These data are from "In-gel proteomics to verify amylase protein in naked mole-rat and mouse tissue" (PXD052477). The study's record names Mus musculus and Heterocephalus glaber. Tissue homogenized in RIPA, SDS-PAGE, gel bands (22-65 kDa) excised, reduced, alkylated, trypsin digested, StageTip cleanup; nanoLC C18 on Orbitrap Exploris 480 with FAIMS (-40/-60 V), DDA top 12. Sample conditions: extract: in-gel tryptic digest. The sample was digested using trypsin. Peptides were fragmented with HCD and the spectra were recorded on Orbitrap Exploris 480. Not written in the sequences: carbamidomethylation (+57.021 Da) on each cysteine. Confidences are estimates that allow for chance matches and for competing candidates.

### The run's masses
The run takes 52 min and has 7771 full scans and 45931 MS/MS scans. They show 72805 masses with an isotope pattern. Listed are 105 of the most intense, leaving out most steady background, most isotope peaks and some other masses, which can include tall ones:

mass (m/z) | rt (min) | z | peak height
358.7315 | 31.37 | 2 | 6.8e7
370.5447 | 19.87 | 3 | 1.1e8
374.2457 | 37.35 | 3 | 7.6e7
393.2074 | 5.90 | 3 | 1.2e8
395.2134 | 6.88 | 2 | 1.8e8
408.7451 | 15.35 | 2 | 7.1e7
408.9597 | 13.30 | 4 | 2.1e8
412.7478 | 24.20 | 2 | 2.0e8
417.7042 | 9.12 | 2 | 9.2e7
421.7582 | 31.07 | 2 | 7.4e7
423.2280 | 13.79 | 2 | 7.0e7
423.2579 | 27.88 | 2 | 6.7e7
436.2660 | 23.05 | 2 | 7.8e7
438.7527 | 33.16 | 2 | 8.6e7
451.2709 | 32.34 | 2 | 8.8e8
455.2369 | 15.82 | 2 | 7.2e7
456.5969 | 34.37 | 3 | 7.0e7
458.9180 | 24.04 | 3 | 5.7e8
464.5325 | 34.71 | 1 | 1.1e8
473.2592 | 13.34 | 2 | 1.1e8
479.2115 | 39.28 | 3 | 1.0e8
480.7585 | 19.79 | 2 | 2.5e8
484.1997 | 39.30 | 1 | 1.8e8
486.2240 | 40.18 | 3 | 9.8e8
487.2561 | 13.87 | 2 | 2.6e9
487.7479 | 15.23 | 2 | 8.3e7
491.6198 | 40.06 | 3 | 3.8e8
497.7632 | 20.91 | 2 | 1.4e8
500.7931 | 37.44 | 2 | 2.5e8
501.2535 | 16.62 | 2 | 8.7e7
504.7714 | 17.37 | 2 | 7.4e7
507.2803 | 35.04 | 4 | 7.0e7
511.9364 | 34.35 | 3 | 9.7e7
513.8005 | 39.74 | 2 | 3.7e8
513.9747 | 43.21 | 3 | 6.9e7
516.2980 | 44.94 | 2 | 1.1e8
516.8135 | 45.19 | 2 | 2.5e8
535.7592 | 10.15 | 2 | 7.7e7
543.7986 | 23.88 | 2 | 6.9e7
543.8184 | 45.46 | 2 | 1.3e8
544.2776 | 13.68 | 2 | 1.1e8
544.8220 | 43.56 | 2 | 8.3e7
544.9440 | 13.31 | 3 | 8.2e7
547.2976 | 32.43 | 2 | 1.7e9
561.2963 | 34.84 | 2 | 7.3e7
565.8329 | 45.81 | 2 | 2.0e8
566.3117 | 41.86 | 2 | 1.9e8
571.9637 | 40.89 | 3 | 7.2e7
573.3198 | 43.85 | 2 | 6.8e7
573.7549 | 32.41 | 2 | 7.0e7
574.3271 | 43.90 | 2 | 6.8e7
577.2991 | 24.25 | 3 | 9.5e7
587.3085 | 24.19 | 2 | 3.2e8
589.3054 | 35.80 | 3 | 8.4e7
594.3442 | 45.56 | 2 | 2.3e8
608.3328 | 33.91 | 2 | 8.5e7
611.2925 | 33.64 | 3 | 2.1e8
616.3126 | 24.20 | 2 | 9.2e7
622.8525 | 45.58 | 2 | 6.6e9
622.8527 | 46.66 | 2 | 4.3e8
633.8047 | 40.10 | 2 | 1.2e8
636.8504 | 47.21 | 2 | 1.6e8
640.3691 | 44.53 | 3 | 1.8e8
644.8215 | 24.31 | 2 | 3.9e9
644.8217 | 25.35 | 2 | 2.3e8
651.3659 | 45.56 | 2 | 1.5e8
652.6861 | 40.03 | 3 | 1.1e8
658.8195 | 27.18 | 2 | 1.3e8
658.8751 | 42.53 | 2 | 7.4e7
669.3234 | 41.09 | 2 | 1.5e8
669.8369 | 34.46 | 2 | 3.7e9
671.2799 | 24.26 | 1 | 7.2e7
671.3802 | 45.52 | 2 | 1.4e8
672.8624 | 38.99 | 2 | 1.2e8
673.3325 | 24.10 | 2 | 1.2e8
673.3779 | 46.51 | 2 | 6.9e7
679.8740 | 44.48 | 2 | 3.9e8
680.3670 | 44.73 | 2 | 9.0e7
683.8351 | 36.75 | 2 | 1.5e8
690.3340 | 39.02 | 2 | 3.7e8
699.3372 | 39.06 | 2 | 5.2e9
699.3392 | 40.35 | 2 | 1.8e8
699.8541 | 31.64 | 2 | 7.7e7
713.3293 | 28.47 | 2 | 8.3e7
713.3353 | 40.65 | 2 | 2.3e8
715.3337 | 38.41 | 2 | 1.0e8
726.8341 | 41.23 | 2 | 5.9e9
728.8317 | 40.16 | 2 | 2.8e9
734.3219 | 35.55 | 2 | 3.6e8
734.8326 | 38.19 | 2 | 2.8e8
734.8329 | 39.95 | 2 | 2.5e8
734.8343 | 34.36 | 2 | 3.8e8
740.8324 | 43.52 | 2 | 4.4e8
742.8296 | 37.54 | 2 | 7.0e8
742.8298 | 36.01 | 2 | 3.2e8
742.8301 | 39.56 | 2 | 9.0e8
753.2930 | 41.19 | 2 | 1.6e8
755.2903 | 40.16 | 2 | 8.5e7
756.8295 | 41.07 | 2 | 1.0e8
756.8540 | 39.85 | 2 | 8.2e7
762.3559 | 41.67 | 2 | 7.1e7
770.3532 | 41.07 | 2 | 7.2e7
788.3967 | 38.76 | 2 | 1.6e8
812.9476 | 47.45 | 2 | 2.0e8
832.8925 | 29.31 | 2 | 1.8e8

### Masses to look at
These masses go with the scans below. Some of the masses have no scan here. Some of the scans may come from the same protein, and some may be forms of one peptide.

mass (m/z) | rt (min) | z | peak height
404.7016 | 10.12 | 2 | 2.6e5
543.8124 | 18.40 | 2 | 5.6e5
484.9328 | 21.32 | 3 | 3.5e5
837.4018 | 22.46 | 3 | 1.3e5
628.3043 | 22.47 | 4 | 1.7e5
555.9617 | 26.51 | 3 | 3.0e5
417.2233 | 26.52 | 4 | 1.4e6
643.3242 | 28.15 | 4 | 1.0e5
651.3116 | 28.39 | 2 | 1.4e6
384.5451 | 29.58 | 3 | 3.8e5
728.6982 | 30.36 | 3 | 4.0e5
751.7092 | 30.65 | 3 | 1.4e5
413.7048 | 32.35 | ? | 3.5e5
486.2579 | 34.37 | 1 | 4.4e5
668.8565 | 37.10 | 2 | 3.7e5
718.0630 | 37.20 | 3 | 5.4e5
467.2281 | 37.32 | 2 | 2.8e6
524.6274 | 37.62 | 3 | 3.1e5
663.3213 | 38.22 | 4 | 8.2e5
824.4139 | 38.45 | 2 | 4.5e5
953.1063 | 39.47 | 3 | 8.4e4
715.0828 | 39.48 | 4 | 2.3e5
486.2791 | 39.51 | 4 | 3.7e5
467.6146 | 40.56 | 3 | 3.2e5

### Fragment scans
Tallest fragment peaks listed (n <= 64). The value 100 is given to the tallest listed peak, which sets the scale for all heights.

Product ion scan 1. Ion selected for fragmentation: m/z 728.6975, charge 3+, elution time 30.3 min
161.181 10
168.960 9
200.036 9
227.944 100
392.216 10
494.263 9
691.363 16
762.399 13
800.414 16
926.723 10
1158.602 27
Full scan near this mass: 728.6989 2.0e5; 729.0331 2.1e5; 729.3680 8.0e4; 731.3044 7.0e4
Top candidate: QAQEQPSEKPADIAGLEGSTK
Assignment confidence: very likely, 90%
Labelled peaks:
161.181 10 n/a
168.960 9 n/a
200.036 9 n/a
227.944 100 n/a
392.216 10 y4
494.263 9 n/a
691.363 16 y7
762.399 13 y8
800.414 16 y16^2
926.723 10 n/a
1158.602 27 y12

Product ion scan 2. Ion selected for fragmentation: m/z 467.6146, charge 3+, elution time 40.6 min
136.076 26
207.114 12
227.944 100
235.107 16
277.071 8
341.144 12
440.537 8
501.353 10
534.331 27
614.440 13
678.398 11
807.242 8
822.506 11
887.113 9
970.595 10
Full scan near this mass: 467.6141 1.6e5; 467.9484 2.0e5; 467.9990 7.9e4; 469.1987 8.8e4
Top candidate: YAVPDQILVVKR
Assignment confidence: very likely, 90%
Labelled peaks:
136.076 26 Imm-Y
207.114 12 a2
227.944 100 n/a
235.107 16 b2
277.071 8 n/a
341.144 12 int(PDQ)
440.537 8 n/a
501.353 10 y4
534.331 27 y9^2
614.440 13 y5
678.398 11 n/a
807.242 8 n/a
822.506 11 n/a
887.113 9 n/a
970.595 10 y8

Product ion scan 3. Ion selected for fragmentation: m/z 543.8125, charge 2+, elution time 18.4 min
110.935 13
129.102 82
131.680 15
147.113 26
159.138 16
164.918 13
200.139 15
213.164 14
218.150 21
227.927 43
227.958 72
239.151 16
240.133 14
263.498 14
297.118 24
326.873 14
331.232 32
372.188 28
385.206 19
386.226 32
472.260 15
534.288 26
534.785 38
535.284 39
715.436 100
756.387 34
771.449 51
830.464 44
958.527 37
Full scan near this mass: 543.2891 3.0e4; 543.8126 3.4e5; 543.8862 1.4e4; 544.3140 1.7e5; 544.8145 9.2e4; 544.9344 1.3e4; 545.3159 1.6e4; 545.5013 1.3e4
Top candidate: KQDPSTVLAK
Assignment confidence: near certain, 99%
Labelled peaks:
110.935 13 n/a
129.102 82 y1-H2O
131.680 15 n/a
147.113 26 y1
159.138 16 n/a
164.918 13 n/a
200.139 15 y2-H2O
213.164 14 n/a
218.150 21 y2
227.927 43 n/a
227.958 72 n/a
239.151 16 b2-H2O
240.133 14 b2-NH3
263.498 14 n/a
297.118 24 n/a
326.873 14 n/a
331.232 32 y3
372.188 28 b3
385.206 19 int(PSTV)
386.226 32 n/a
472.260 15 n/a
534.288 26 n/a
534.785 38 n/a
535.284 39 n/a
715.436 100 y7
756.387 34 b7
771.449 51 n/a
830.464 44 y8
958.527 37 y9

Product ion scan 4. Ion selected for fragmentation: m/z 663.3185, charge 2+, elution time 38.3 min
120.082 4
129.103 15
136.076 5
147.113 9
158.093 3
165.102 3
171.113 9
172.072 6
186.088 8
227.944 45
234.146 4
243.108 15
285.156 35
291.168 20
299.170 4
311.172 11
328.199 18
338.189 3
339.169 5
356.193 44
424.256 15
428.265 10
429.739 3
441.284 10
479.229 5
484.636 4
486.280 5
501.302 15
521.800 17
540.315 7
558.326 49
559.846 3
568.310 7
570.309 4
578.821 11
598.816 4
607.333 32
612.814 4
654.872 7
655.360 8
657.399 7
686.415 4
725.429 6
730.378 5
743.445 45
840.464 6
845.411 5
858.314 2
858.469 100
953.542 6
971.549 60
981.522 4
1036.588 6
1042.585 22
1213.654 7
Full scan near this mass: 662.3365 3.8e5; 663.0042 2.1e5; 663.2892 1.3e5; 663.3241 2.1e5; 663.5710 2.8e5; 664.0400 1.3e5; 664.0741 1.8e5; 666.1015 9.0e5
Top candidate: no peptide assigned

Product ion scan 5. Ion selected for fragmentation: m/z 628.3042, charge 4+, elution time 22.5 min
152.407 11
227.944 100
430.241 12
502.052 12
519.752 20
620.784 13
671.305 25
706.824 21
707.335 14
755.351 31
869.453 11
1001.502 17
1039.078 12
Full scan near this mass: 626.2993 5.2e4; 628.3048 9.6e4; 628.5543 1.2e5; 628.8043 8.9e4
Top candidate: LSRLESGGSNPATSDSYSDRPSAR
Assignment confidence: very likely, 90%
Labelled peaks:
152.407 11 n/a
227.944 100 n/a
430.241 12 y4
502.052 12 n/a
519.752 20 y9^2
620.784 13 y11^2
671.305 25 y12^2
706.824 21 y13^2
707.335 14 n/a
755.351 31 y14^2
869.453 11 b9-H2O
1001.502 17 b10
1039.078 12 n/a

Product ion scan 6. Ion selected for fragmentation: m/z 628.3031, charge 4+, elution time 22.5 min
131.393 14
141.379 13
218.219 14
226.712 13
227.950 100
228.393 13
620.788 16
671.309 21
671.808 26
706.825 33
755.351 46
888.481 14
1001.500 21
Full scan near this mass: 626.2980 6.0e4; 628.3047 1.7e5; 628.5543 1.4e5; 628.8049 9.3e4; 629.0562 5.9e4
The same precursor as scan 5 and at about the same time. Shared peaks include scan 5's b10, y11^2, y12^2, y13^2 and y14^2.
Top candidate: LSRLESGGSNPATSDSYSDRPSAR
Assignment confidence: toss-up, 60%
Close rivals: something else [toss-up, 40%]
Labelled peaks:
131.393 14 n/a
141.379 13 n/a
218.219 14 n/a
226.712 13 n/a
227.950 100 n/a
228.393 13 n/a
620.788 16 y11^2
671.309 21 y12^2
671.808 26 y12^2 isotope
706.825 33 y13^2
755.351 46 y14^2
888.481 14 n/a
1001.500 21 b10

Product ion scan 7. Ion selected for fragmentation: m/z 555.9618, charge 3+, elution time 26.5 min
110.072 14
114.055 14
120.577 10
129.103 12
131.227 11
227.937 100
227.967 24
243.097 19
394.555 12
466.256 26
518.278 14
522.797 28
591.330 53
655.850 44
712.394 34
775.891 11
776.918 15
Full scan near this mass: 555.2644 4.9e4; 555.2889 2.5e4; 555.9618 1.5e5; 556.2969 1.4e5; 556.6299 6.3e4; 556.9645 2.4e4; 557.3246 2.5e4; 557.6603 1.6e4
Top candidate: [Acetyl]-AELEHLGGKRAESAR
Assignment confidence: very likely, 90%
Labelled peaks:
110.072 14 Imm-H
114.055 14 b1
120.577 10 n/a
129.103 12 n/a
131.227 11 n/a
227.937 100 n/a
227.967 24 n/a
243.097 19 b2
394.555 12 n/a
466.256 26 y9^2
518.278 14 y14^3
522.797 28 y10^2
591.330 53 y11^2
655.850 44 y12^2
712.394 34 y13^2
775.891 11 n/a
776.918 15 y14^2

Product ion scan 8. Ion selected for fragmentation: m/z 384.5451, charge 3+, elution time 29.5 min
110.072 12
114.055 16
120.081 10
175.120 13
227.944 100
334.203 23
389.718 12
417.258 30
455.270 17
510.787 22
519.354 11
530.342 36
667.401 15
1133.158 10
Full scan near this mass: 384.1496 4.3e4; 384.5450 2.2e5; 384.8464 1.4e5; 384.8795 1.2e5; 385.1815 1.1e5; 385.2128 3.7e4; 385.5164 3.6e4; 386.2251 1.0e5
Compared with scan 7, this peptide measures about 514.25 Da lighter. Shared peaks include scan 7's b1. Shifted by that mass, divided by the ion's charge: scan 7's y11^2 to 334.20 (y6^2 here), y13^2 to 455.27 (y8^2 here).
Top candidate: [Acetyl]-AELEHLGGKR
Assignment confidence: near certain, 99%
Labelled peaks:
110.072 12 Imm-H
114.055 16 b1
120.081 10 n/a
175.120 13 y1
227.944 100 n/a
334.203 23 y6^2
389.718 12 y7-H2O^2
417.258 30 y4
455.270 17 y8^2
510.787 22 y9-H2O^2
519.354 11 n/a
530.342 36 y5
667.401 15 y6
1133.158 10 n/a

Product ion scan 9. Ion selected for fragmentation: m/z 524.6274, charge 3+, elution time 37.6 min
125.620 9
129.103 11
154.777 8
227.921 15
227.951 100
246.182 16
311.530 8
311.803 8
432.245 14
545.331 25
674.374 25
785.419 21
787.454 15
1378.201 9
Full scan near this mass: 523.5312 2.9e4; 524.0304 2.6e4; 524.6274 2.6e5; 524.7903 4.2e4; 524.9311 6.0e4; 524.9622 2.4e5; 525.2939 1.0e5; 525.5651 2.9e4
Top candidate: SKLQEAQLELADVK
Assignment confidence: very likely, 90%
Labelled peaks:
125.620 9 n/a
129.103 11 y1-H2O
154.777 8 n/a
227.921 15 n/a
227.951 100 n/a
246.182 16 y2
311.530 8 n/a
311.803 8 n/a
432.245 14 y4
545.331 25 y5
674.374 25 y6
785.419 21 b7
787.454 15 y7
1378.201 9 n/a

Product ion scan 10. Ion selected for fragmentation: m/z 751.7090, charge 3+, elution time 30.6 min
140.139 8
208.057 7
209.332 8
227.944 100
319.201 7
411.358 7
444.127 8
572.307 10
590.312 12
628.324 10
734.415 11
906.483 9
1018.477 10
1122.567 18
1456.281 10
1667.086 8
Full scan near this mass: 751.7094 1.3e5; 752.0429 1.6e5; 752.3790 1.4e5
Top candidate: TSKSSVPDSEISETATNTVTAK
Assignment confidence: very likely, 90%
Labelled peaks:
140.139 8 n/a
208.057 7 n/a
209.332 8 n/a
227.944 100 n/a
319.201 7 y3
411.358 7 n/a
444.127 8 n/a
572.307 10 b6-H2O
590.312 12 b6
628.324 10 n/a
734.415 11 y7
906.483 9 y9
1018.477 10 b10
1122.567 18 y11
1456.281 10 n/a
1667.086 8 n/a

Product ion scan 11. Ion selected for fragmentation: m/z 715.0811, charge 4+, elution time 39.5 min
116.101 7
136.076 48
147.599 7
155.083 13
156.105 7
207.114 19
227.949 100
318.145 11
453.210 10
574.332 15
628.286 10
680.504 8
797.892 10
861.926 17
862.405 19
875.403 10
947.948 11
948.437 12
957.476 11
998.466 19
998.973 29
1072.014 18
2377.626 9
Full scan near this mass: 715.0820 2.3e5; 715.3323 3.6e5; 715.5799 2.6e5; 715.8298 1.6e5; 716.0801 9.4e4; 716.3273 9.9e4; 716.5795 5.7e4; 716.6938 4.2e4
Top candidate: AYPGYYFTGDGAHRTQDGYYQITGR
Assignment confidence: very likely, 90%
Labelled peaks:
116.101 7 n/a
136.076 48 Imm-Y
147.599 7 n/a
155.083 13 n/a
156.105 7 n/a
207.114 19 a2
227.949 100 n/a
318.145 11 int(YPG)
453.210 10 n/a
574.332 15 y5
628.286 10 n/a
680.504 8 n/a
797.892 10 y13^2
861.926 17 y15^2
862.405 19 n/a
875.403 10 n/a
947.948 11 y17^2
948.437 12 n/a
957.476 11 y8
998.466 19 y18^2
998.973 29 y18^2 isotope
1072.014 18 y19^2
2377.626 9 n/a

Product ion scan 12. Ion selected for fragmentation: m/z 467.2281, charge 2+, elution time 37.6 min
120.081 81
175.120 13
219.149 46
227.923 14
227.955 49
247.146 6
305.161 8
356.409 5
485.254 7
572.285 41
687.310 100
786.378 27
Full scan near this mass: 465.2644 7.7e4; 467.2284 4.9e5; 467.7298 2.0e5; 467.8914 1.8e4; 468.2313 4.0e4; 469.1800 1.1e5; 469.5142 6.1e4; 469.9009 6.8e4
Top candidate: FVDSYFR
Assignment confidence: near certain, 99%
Labelled peaks:
120.081 81 Imm-F
175.120 13 y1
219.149 46 a2
227.923 14 n/a
227.955 49 n/a
247.146 6 b2
305.161 8 y2-NH3
356.409 5 n/a
485.254 7 y3
572.285 41 y4
687.310 100 y5
786.378 27 y6

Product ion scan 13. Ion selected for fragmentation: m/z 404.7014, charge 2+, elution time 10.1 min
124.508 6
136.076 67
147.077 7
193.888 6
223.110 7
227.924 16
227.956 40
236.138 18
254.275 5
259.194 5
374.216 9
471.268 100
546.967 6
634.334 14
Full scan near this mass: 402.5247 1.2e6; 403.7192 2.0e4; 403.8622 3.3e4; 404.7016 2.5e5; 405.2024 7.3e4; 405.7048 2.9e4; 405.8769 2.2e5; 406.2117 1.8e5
Top candidate: SSYPAQR
Assignment confidence: near certain, 98%
Labelled peaks:
124.508 6 n/a
136.076 67 Imm-Y
147.077 7 a2
193.888 6 n/a
223.110 7 n/a
227.924 16 n/a
227.956 40 n/a
236.138 18 y4^2
254.275 5 n/a
259.194 5 n/a
374.216 9 y3
471.268 100 y4
546.967 6 n/a
634.334 14 y5

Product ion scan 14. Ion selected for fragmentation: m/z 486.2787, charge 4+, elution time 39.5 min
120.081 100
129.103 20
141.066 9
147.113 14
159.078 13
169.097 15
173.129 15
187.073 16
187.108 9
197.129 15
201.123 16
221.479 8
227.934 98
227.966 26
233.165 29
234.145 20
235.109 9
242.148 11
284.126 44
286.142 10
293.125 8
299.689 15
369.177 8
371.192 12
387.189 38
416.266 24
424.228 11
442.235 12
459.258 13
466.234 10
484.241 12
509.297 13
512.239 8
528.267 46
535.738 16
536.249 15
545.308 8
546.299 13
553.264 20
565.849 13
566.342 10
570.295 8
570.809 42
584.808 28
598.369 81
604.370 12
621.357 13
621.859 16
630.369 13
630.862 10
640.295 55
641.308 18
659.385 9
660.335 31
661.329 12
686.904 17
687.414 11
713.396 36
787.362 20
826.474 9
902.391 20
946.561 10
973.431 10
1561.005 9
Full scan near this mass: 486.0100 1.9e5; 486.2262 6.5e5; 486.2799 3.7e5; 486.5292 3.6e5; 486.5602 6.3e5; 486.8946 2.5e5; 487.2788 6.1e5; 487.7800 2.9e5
Top candidate: LQEAQLELADVKSKLEK
Assignment confidence: near certain, 99%
Labelled peaks:
120.081 100 n/a
129.103 20 y1-H2O
141.066 9 n/a
147.113 14 y1
159.078 13 n/a
169.097 15 n/a
173.129 15 n/a
187.073 16 n/a
187.108 9 n/a
197.129 15 n/a
201.123 16 n/a
221.479 8 n/a
227.934 98 n/a
227.966 26 n/a
233.165 29 n/a
234.145 20 n/a
235.109 9 n/a
242.148 11 b2
284.126 44 n/a
286.142 10 n/a
293.125 8 n/a
299.689 15 n/a
369.177 8 n/a
371.192 12 b3
387.189 38 n/a
416.266 24 y7^2
424.228 11 n/a
442.235 12 b4
459.258 13 n/a
466.234 10 n/a
484.241 12 n/a
509.297 13 y9^2
512.239 8 n/a
528.267 46 n/a
535.738 16 n/a
536.249 15 n/a
545.308 8 n/a
546.299 13 n/a
553.264 20 b5-NH3
565.849 13 y10^2
566.342 10 n/a
570.295 8 b5
570.809 42 n/a
584.808 28 n/a
598.369 81 n/a
604.370 12 y5
621.357 13 y11-H2O^2
621.859 16 y11-NH3^2
630.369 13 y11^2
630.862 10 n/a
640.295 55 n/a
641.308 18 n/a
659.385 9 n/a
660.335 31 n/a
661.329 12 n/a
686.904 17 y12^2
687.414 11 n/a
713.396 36 b13^2
787.362 20 n/a
826.474 9 n/a
902.391 20 n/a
946.561 10 y8
973.431 10 n/a
1561.005 9 n/a

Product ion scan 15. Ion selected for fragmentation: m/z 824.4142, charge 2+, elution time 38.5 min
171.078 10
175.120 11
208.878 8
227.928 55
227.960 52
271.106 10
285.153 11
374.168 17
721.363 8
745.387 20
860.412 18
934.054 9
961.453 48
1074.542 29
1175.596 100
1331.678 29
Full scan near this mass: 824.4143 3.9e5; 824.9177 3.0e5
Top candidate: STQGVTLTDLQEAER
Assignment confidence: near certain, 99%
Labelled peaks:
171.078 10 b2-H2O
175.120 11 y1
208.878 8 n/a
227.928 55 n/a
227.960 52 n/a
271.106 10 n/a
285.153 11 n/a
374.168 17 b4
721.363 8 y13-H2O^2
745.387 20 y6
860.412 18 y7
934.054 9 n/a
961.453 48 y8
1074.542 29 y9
1175.596 100 y10
1331.678 29 y12

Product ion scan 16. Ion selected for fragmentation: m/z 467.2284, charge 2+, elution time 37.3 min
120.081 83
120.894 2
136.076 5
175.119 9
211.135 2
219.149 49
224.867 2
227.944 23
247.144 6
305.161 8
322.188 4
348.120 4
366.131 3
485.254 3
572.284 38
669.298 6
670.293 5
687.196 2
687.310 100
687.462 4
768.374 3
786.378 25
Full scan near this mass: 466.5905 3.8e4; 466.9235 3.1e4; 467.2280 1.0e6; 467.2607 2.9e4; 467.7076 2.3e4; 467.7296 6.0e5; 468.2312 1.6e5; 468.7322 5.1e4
The same precursor as scan 12 and at about the same time. Recurring here: that scan's b2, y1, y3, y4, y5 and y6.
Top candidate: FVDSYFR
Assignment confidence: near certain, 99%
Labelled peaks:
120.081 83 Imm-F
120.894 2 n/a
136.076 5 Imm-Y
175.119 9 y1
211.135 2 n/a
219.149 49 a2
224.867 2 n/a
227.944 23 n/a
247.144 6 b2
305.161 8 y2-NH3
322.188 4 y2
348.120 4 int(DSY-H2O)
366.131 3 int(DSY)
485.254 3 y3
572.284 38 y4
669.298 6 y5-H2O
670.293 5 n/a
687.196 2 n/a
687.310 100 y5
687.462 4 n/a
768.374 3 y6-H2O
786.378 25 y6

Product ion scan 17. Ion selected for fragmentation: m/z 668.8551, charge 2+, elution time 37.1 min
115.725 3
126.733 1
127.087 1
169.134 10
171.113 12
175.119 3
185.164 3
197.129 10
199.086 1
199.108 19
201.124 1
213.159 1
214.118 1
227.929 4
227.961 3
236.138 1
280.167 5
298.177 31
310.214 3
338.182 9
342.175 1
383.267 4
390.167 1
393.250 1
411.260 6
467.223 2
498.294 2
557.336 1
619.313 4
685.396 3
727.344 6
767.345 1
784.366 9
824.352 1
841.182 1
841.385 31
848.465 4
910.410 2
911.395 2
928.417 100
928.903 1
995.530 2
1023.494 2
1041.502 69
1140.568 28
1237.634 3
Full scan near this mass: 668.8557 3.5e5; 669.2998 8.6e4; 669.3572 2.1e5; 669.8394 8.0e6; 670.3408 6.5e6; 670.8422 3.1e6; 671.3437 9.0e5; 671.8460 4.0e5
Top candidate: VNQFYGAPTAIR
Assignment confidence: very likely, 90%
Labelled peaks:
115.725 3 n/a
126.733 1 n/a
127.087 1 n/a
169.134 10 n/a
171.113 12 n/a
175.119 3 y1
185.164 3 n/a
197.129 10 n/a
199.086 1 n/a
199.108 19 n/a
201.124 1 n/a
213.159 1 n/a
214.118 1 b2
227.929 4 n/a
227.961 3 n/a
236.138 1 n/a
280.167 5 n/a
298.177 31 n/a
310.214 3 n/a
338.182 9 n/a
342.175 1 b3
383.267 4 n/a
390.167 1 n/a
393.250 1 n/a
411.260 6 n/a
467.223 2 n/a
498.294 2 n/a
557.336 1 y5
619.313 4 y11^2
685.396 3 y7
727.344 6 n/a
767.345 1 n/a
784.366 9 n/a
824.352 1 n/a
841.182 1 n/a
841.385 31 n/a
848.465 4 y8
910.410 2 n/a
911.395 2 n/a
928.417 100 n/a
928.903 1 n/a
995.530 2 y9
1023.494 2 n/a
1041.502 69 n/a
1140.568 28 n/a
1237.634 3 y11

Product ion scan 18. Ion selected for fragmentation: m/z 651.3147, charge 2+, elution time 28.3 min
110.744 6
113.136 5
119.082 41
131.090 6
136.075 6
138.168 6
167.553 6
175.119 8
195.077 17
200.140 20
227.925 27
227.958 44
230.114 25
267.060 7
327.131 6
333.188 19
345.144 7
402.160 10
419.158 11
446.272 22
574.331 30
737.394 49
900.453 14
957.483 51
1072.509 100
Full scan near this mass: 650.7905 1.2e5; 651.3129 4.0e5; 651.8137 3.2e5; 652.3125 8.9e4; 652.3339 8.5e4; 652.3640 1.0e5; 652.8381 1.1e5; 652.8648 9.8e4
Top candidate: TQDGYYQITGR
Assignment confidence: very likely, 90%
Labelled peaks:
110.744 6 n/a
113.136 5 n/a
119.082 41 n/a
131.090 6 n/a
136.075 6 Imm-Y
138.168 6 n/a
167.553 6 n/a
175.119 8 y1
195.077 17 n/a
200.140 20 n/a
227.925 27 n/a
227.958 44 n/a
230.114 25 b2
267.060 7 n/a
327.131 6 b3-H2O
333.188 19 y3
345.144 7 b3
402.160 10 b4
419.158 11 n/a
446.272 22 y4
574.331 30 y5
737.394 49 y6
900.453 14 y7
957.483 51 y8
1072.509 100 y9

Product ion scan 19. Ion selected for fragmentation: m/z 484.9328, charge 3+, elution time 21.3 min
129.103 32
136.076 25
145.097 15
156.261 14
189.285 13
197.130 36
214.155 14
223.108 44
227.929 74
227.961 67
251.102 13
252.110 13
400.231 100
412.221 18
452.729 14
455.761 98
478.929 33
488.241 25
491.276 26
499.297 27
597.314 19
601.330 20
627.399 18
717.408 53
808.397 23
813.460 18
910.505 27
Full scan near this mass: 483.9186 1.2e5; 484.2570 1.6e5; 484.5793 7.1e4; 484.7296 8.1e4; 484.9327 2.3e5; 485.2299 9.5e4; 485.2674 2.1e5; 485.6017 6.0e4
Top candidate: QLETAPGEKVPAGR
Assignment confidence: very likely, 90%
Labelled peaks:
129.103 32 n/a
136.076 25 n/a
145.097 15 n/a
156.261 14 n/a
189.285 13 n/a
197.130 36 int(VP)
214.155 14 a2
223.108 44 n/a
227.929 74 n/a
227.961 67 n/a
251.102 13 n/a
252.110 13 n/a
400.231 100 y4
412.221 18 int(PGEK)
452.729 14 n/a
455.761 98 y9^2
478.929 33 p-H2O^3
488.241 25 n/a
491.276 26 y10^2
499.297 27 y5
597.314 19 y12-H2O^2
601.330 20 n/a
627.399 18 y6
717.408 53 n/a
808.397 23 b8-H2O
813.460 18 y8
910.505 27 y9

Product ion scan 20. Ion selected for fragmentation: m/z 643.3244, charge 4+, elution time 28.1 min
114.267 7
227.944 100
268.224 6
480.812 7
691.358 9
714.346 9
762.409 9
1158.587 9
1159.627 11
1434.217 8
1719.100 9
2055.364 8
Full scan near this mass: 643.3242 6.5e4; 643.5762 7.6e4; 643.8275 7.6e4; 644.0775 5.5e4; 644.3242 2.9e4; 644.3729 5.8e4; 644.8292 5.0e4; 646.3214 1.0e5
Relative to scan 1, this peptide measures about 386.20 Da heavier. The peaks in common include scan 1's y7, y8 and y12.
Top candidate: TERQAQEQPSEKPADIAGLEGSTK
Assignment confidence: toss-up, 60%
Close rivals: something else [toss-up, 40%]
Labelled peaks:
114.267 7 n/a
227.944 100 n/a
268.224 6 n/a
480.812 7 n/a
691.358 9 y7
714.346 9 b6
762.409 9 y8
1158.587 9 y12
1159.627 11 n/a
1434.217 8 n/a
1719.100 9 n/a
2055.364 8 n/a

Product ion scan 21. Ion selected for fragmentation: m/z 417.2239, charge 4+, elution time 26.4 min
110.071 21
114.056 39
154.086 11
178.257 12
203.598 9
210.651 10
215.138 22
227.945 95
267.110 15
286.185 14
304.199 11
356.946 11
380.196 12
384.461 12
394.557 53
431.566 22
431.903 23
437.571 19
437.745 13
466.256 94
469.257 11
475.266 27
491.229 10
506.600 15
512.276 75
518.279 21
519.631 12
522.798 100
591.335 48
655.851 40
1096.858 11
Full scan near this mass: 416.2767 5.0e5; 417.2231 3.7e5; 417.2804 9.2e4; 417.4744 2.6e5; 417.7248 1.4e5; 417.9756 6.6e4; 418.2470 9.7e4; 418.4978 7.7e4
Same neutral mass as scan 7, at another charge and at about the same time. The peaks in common include that scan's b1, y9^2, y10^2, y11^2, y12^2 and y14^3.
Top candidate: [Acetyl]-AELEHLGGKRAESAR
Assignment confidence: near certain, 99%
Labelled peaks:
110.071 21 Imm-H
114.056 39 b1
154.086 11 n/a
178.257 12 n/a
203.598 9 n/a
210.651 10 n/a
215.138 22 n/a
227.945 95 n/a
267.110 15 int(EH)
286.185 14 n/a
304.199 11 n/a
356.946 11 n/a
380.196 12 int(LEH)
384.461 12 n/a
394.557 53 y11^3
431.566 22 n/a
431.903 23 n/a
437.571 19 y12^3
437.745 13 y8^2
466.256 94 y9^2
469.257 11 n/a
475.266 27 y13^3
491.229 10 n/a
506.600 15 n/a
512.276 75 n/a
518.279 21 y14^3
519.631 12 n/a
522.798 100 y10^2
591.335 48 y11^2
655.851 40 y12^2
1096.858 11 n/a

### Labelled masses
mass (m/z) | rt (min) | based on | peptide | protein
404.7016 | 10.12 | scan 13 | SSYPAQR | Acss1
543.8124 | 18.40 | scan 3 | KQDPSTVLAK | Ppp1r12b
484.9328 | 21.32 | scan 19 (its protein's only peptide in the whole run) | QLETAPGEKVPAGR | Eif2b4 (rests on one peptide)
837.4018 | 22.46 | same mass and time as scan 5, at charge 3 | LSRLESGGSNPATSDSYSDRPSAR | Ppp1r12b
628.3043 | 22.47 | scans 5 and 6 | LSRLESGGSNPATSDSYSDRPSAR | Ppp1r12b
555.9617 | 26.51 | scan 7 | [Acetyl]-AELEHLGGKRAESAR | Ppp1r12b
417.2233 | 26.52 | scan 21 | [Acetyl]-AELEHLGGKRAESAR | Ppp1r12b
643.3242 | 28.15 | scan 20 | TERQAQEQPSEKPADIAGLEGSTK (uncertain) | Ppp1r12b, if the peptide is right
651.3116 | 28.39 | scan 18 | TQDGYYQITGR | Acss1
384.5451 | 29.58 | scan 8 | [Acetyl]-AELEHLGGKR | Ppp1r12b
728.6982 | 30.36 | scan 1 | QAQEQPSEKPADIAGLEGSTK | Ppp1r12b
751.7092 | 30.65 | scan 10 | TSKSSVPDSEISETATNTVTAK | Ppp1r12b
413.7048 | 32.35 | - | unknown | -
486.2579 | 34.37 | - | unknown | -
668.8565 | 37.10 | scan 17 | VNQFYGAPTAIR | Acss1
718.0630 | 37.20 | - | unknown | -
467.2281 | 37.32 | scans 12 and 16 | FVDSYFR | Acss1
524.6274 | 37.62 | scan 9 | SKLQEAQLELADVK | Ppp1r12b
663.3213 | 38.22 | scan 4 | unknown | -
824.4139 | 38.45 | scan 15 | STQGVTLTDLQEAER | Ppp1r12b
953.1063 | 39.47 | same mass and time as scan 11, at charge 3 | AYPGYYFTGDGAHRTQDGYYQITGR | Acss1
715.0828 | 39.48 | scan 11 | AYPGYYFTGDGAHRTQDGYYQITGR | Acss1
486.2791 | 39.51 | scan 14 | LQEAQLELADVKSKLEK | Ppp1r12b
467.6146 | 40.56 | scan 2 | YAVPDQILVVKR | Acss1

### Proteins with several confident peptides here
- Scans 1, 3, 5, 7, 8, 9, 10, 14, 15 and 21: 9 peptides of Protein phosphatase 1 regulatory subunit (Ppp1r12b, A0AAX6RMJ6, Heterocephalus glaber). These scans cover residues 2-16, 712-726, 736-766, 819-840, 901-924 and 965-983 of its 1065 residues. Scans 6 and 20 may belong here too.
- Scans 2, 11, 12, 13, 16, 17 and 18: 6 peptides of Acetyl-coenzyme A synthetase (Acss1, G5BJV6, Heterocephalus glaber). These scans cover residues 34-40, 359-370, 495-526 and 601-612 of its 667 residues.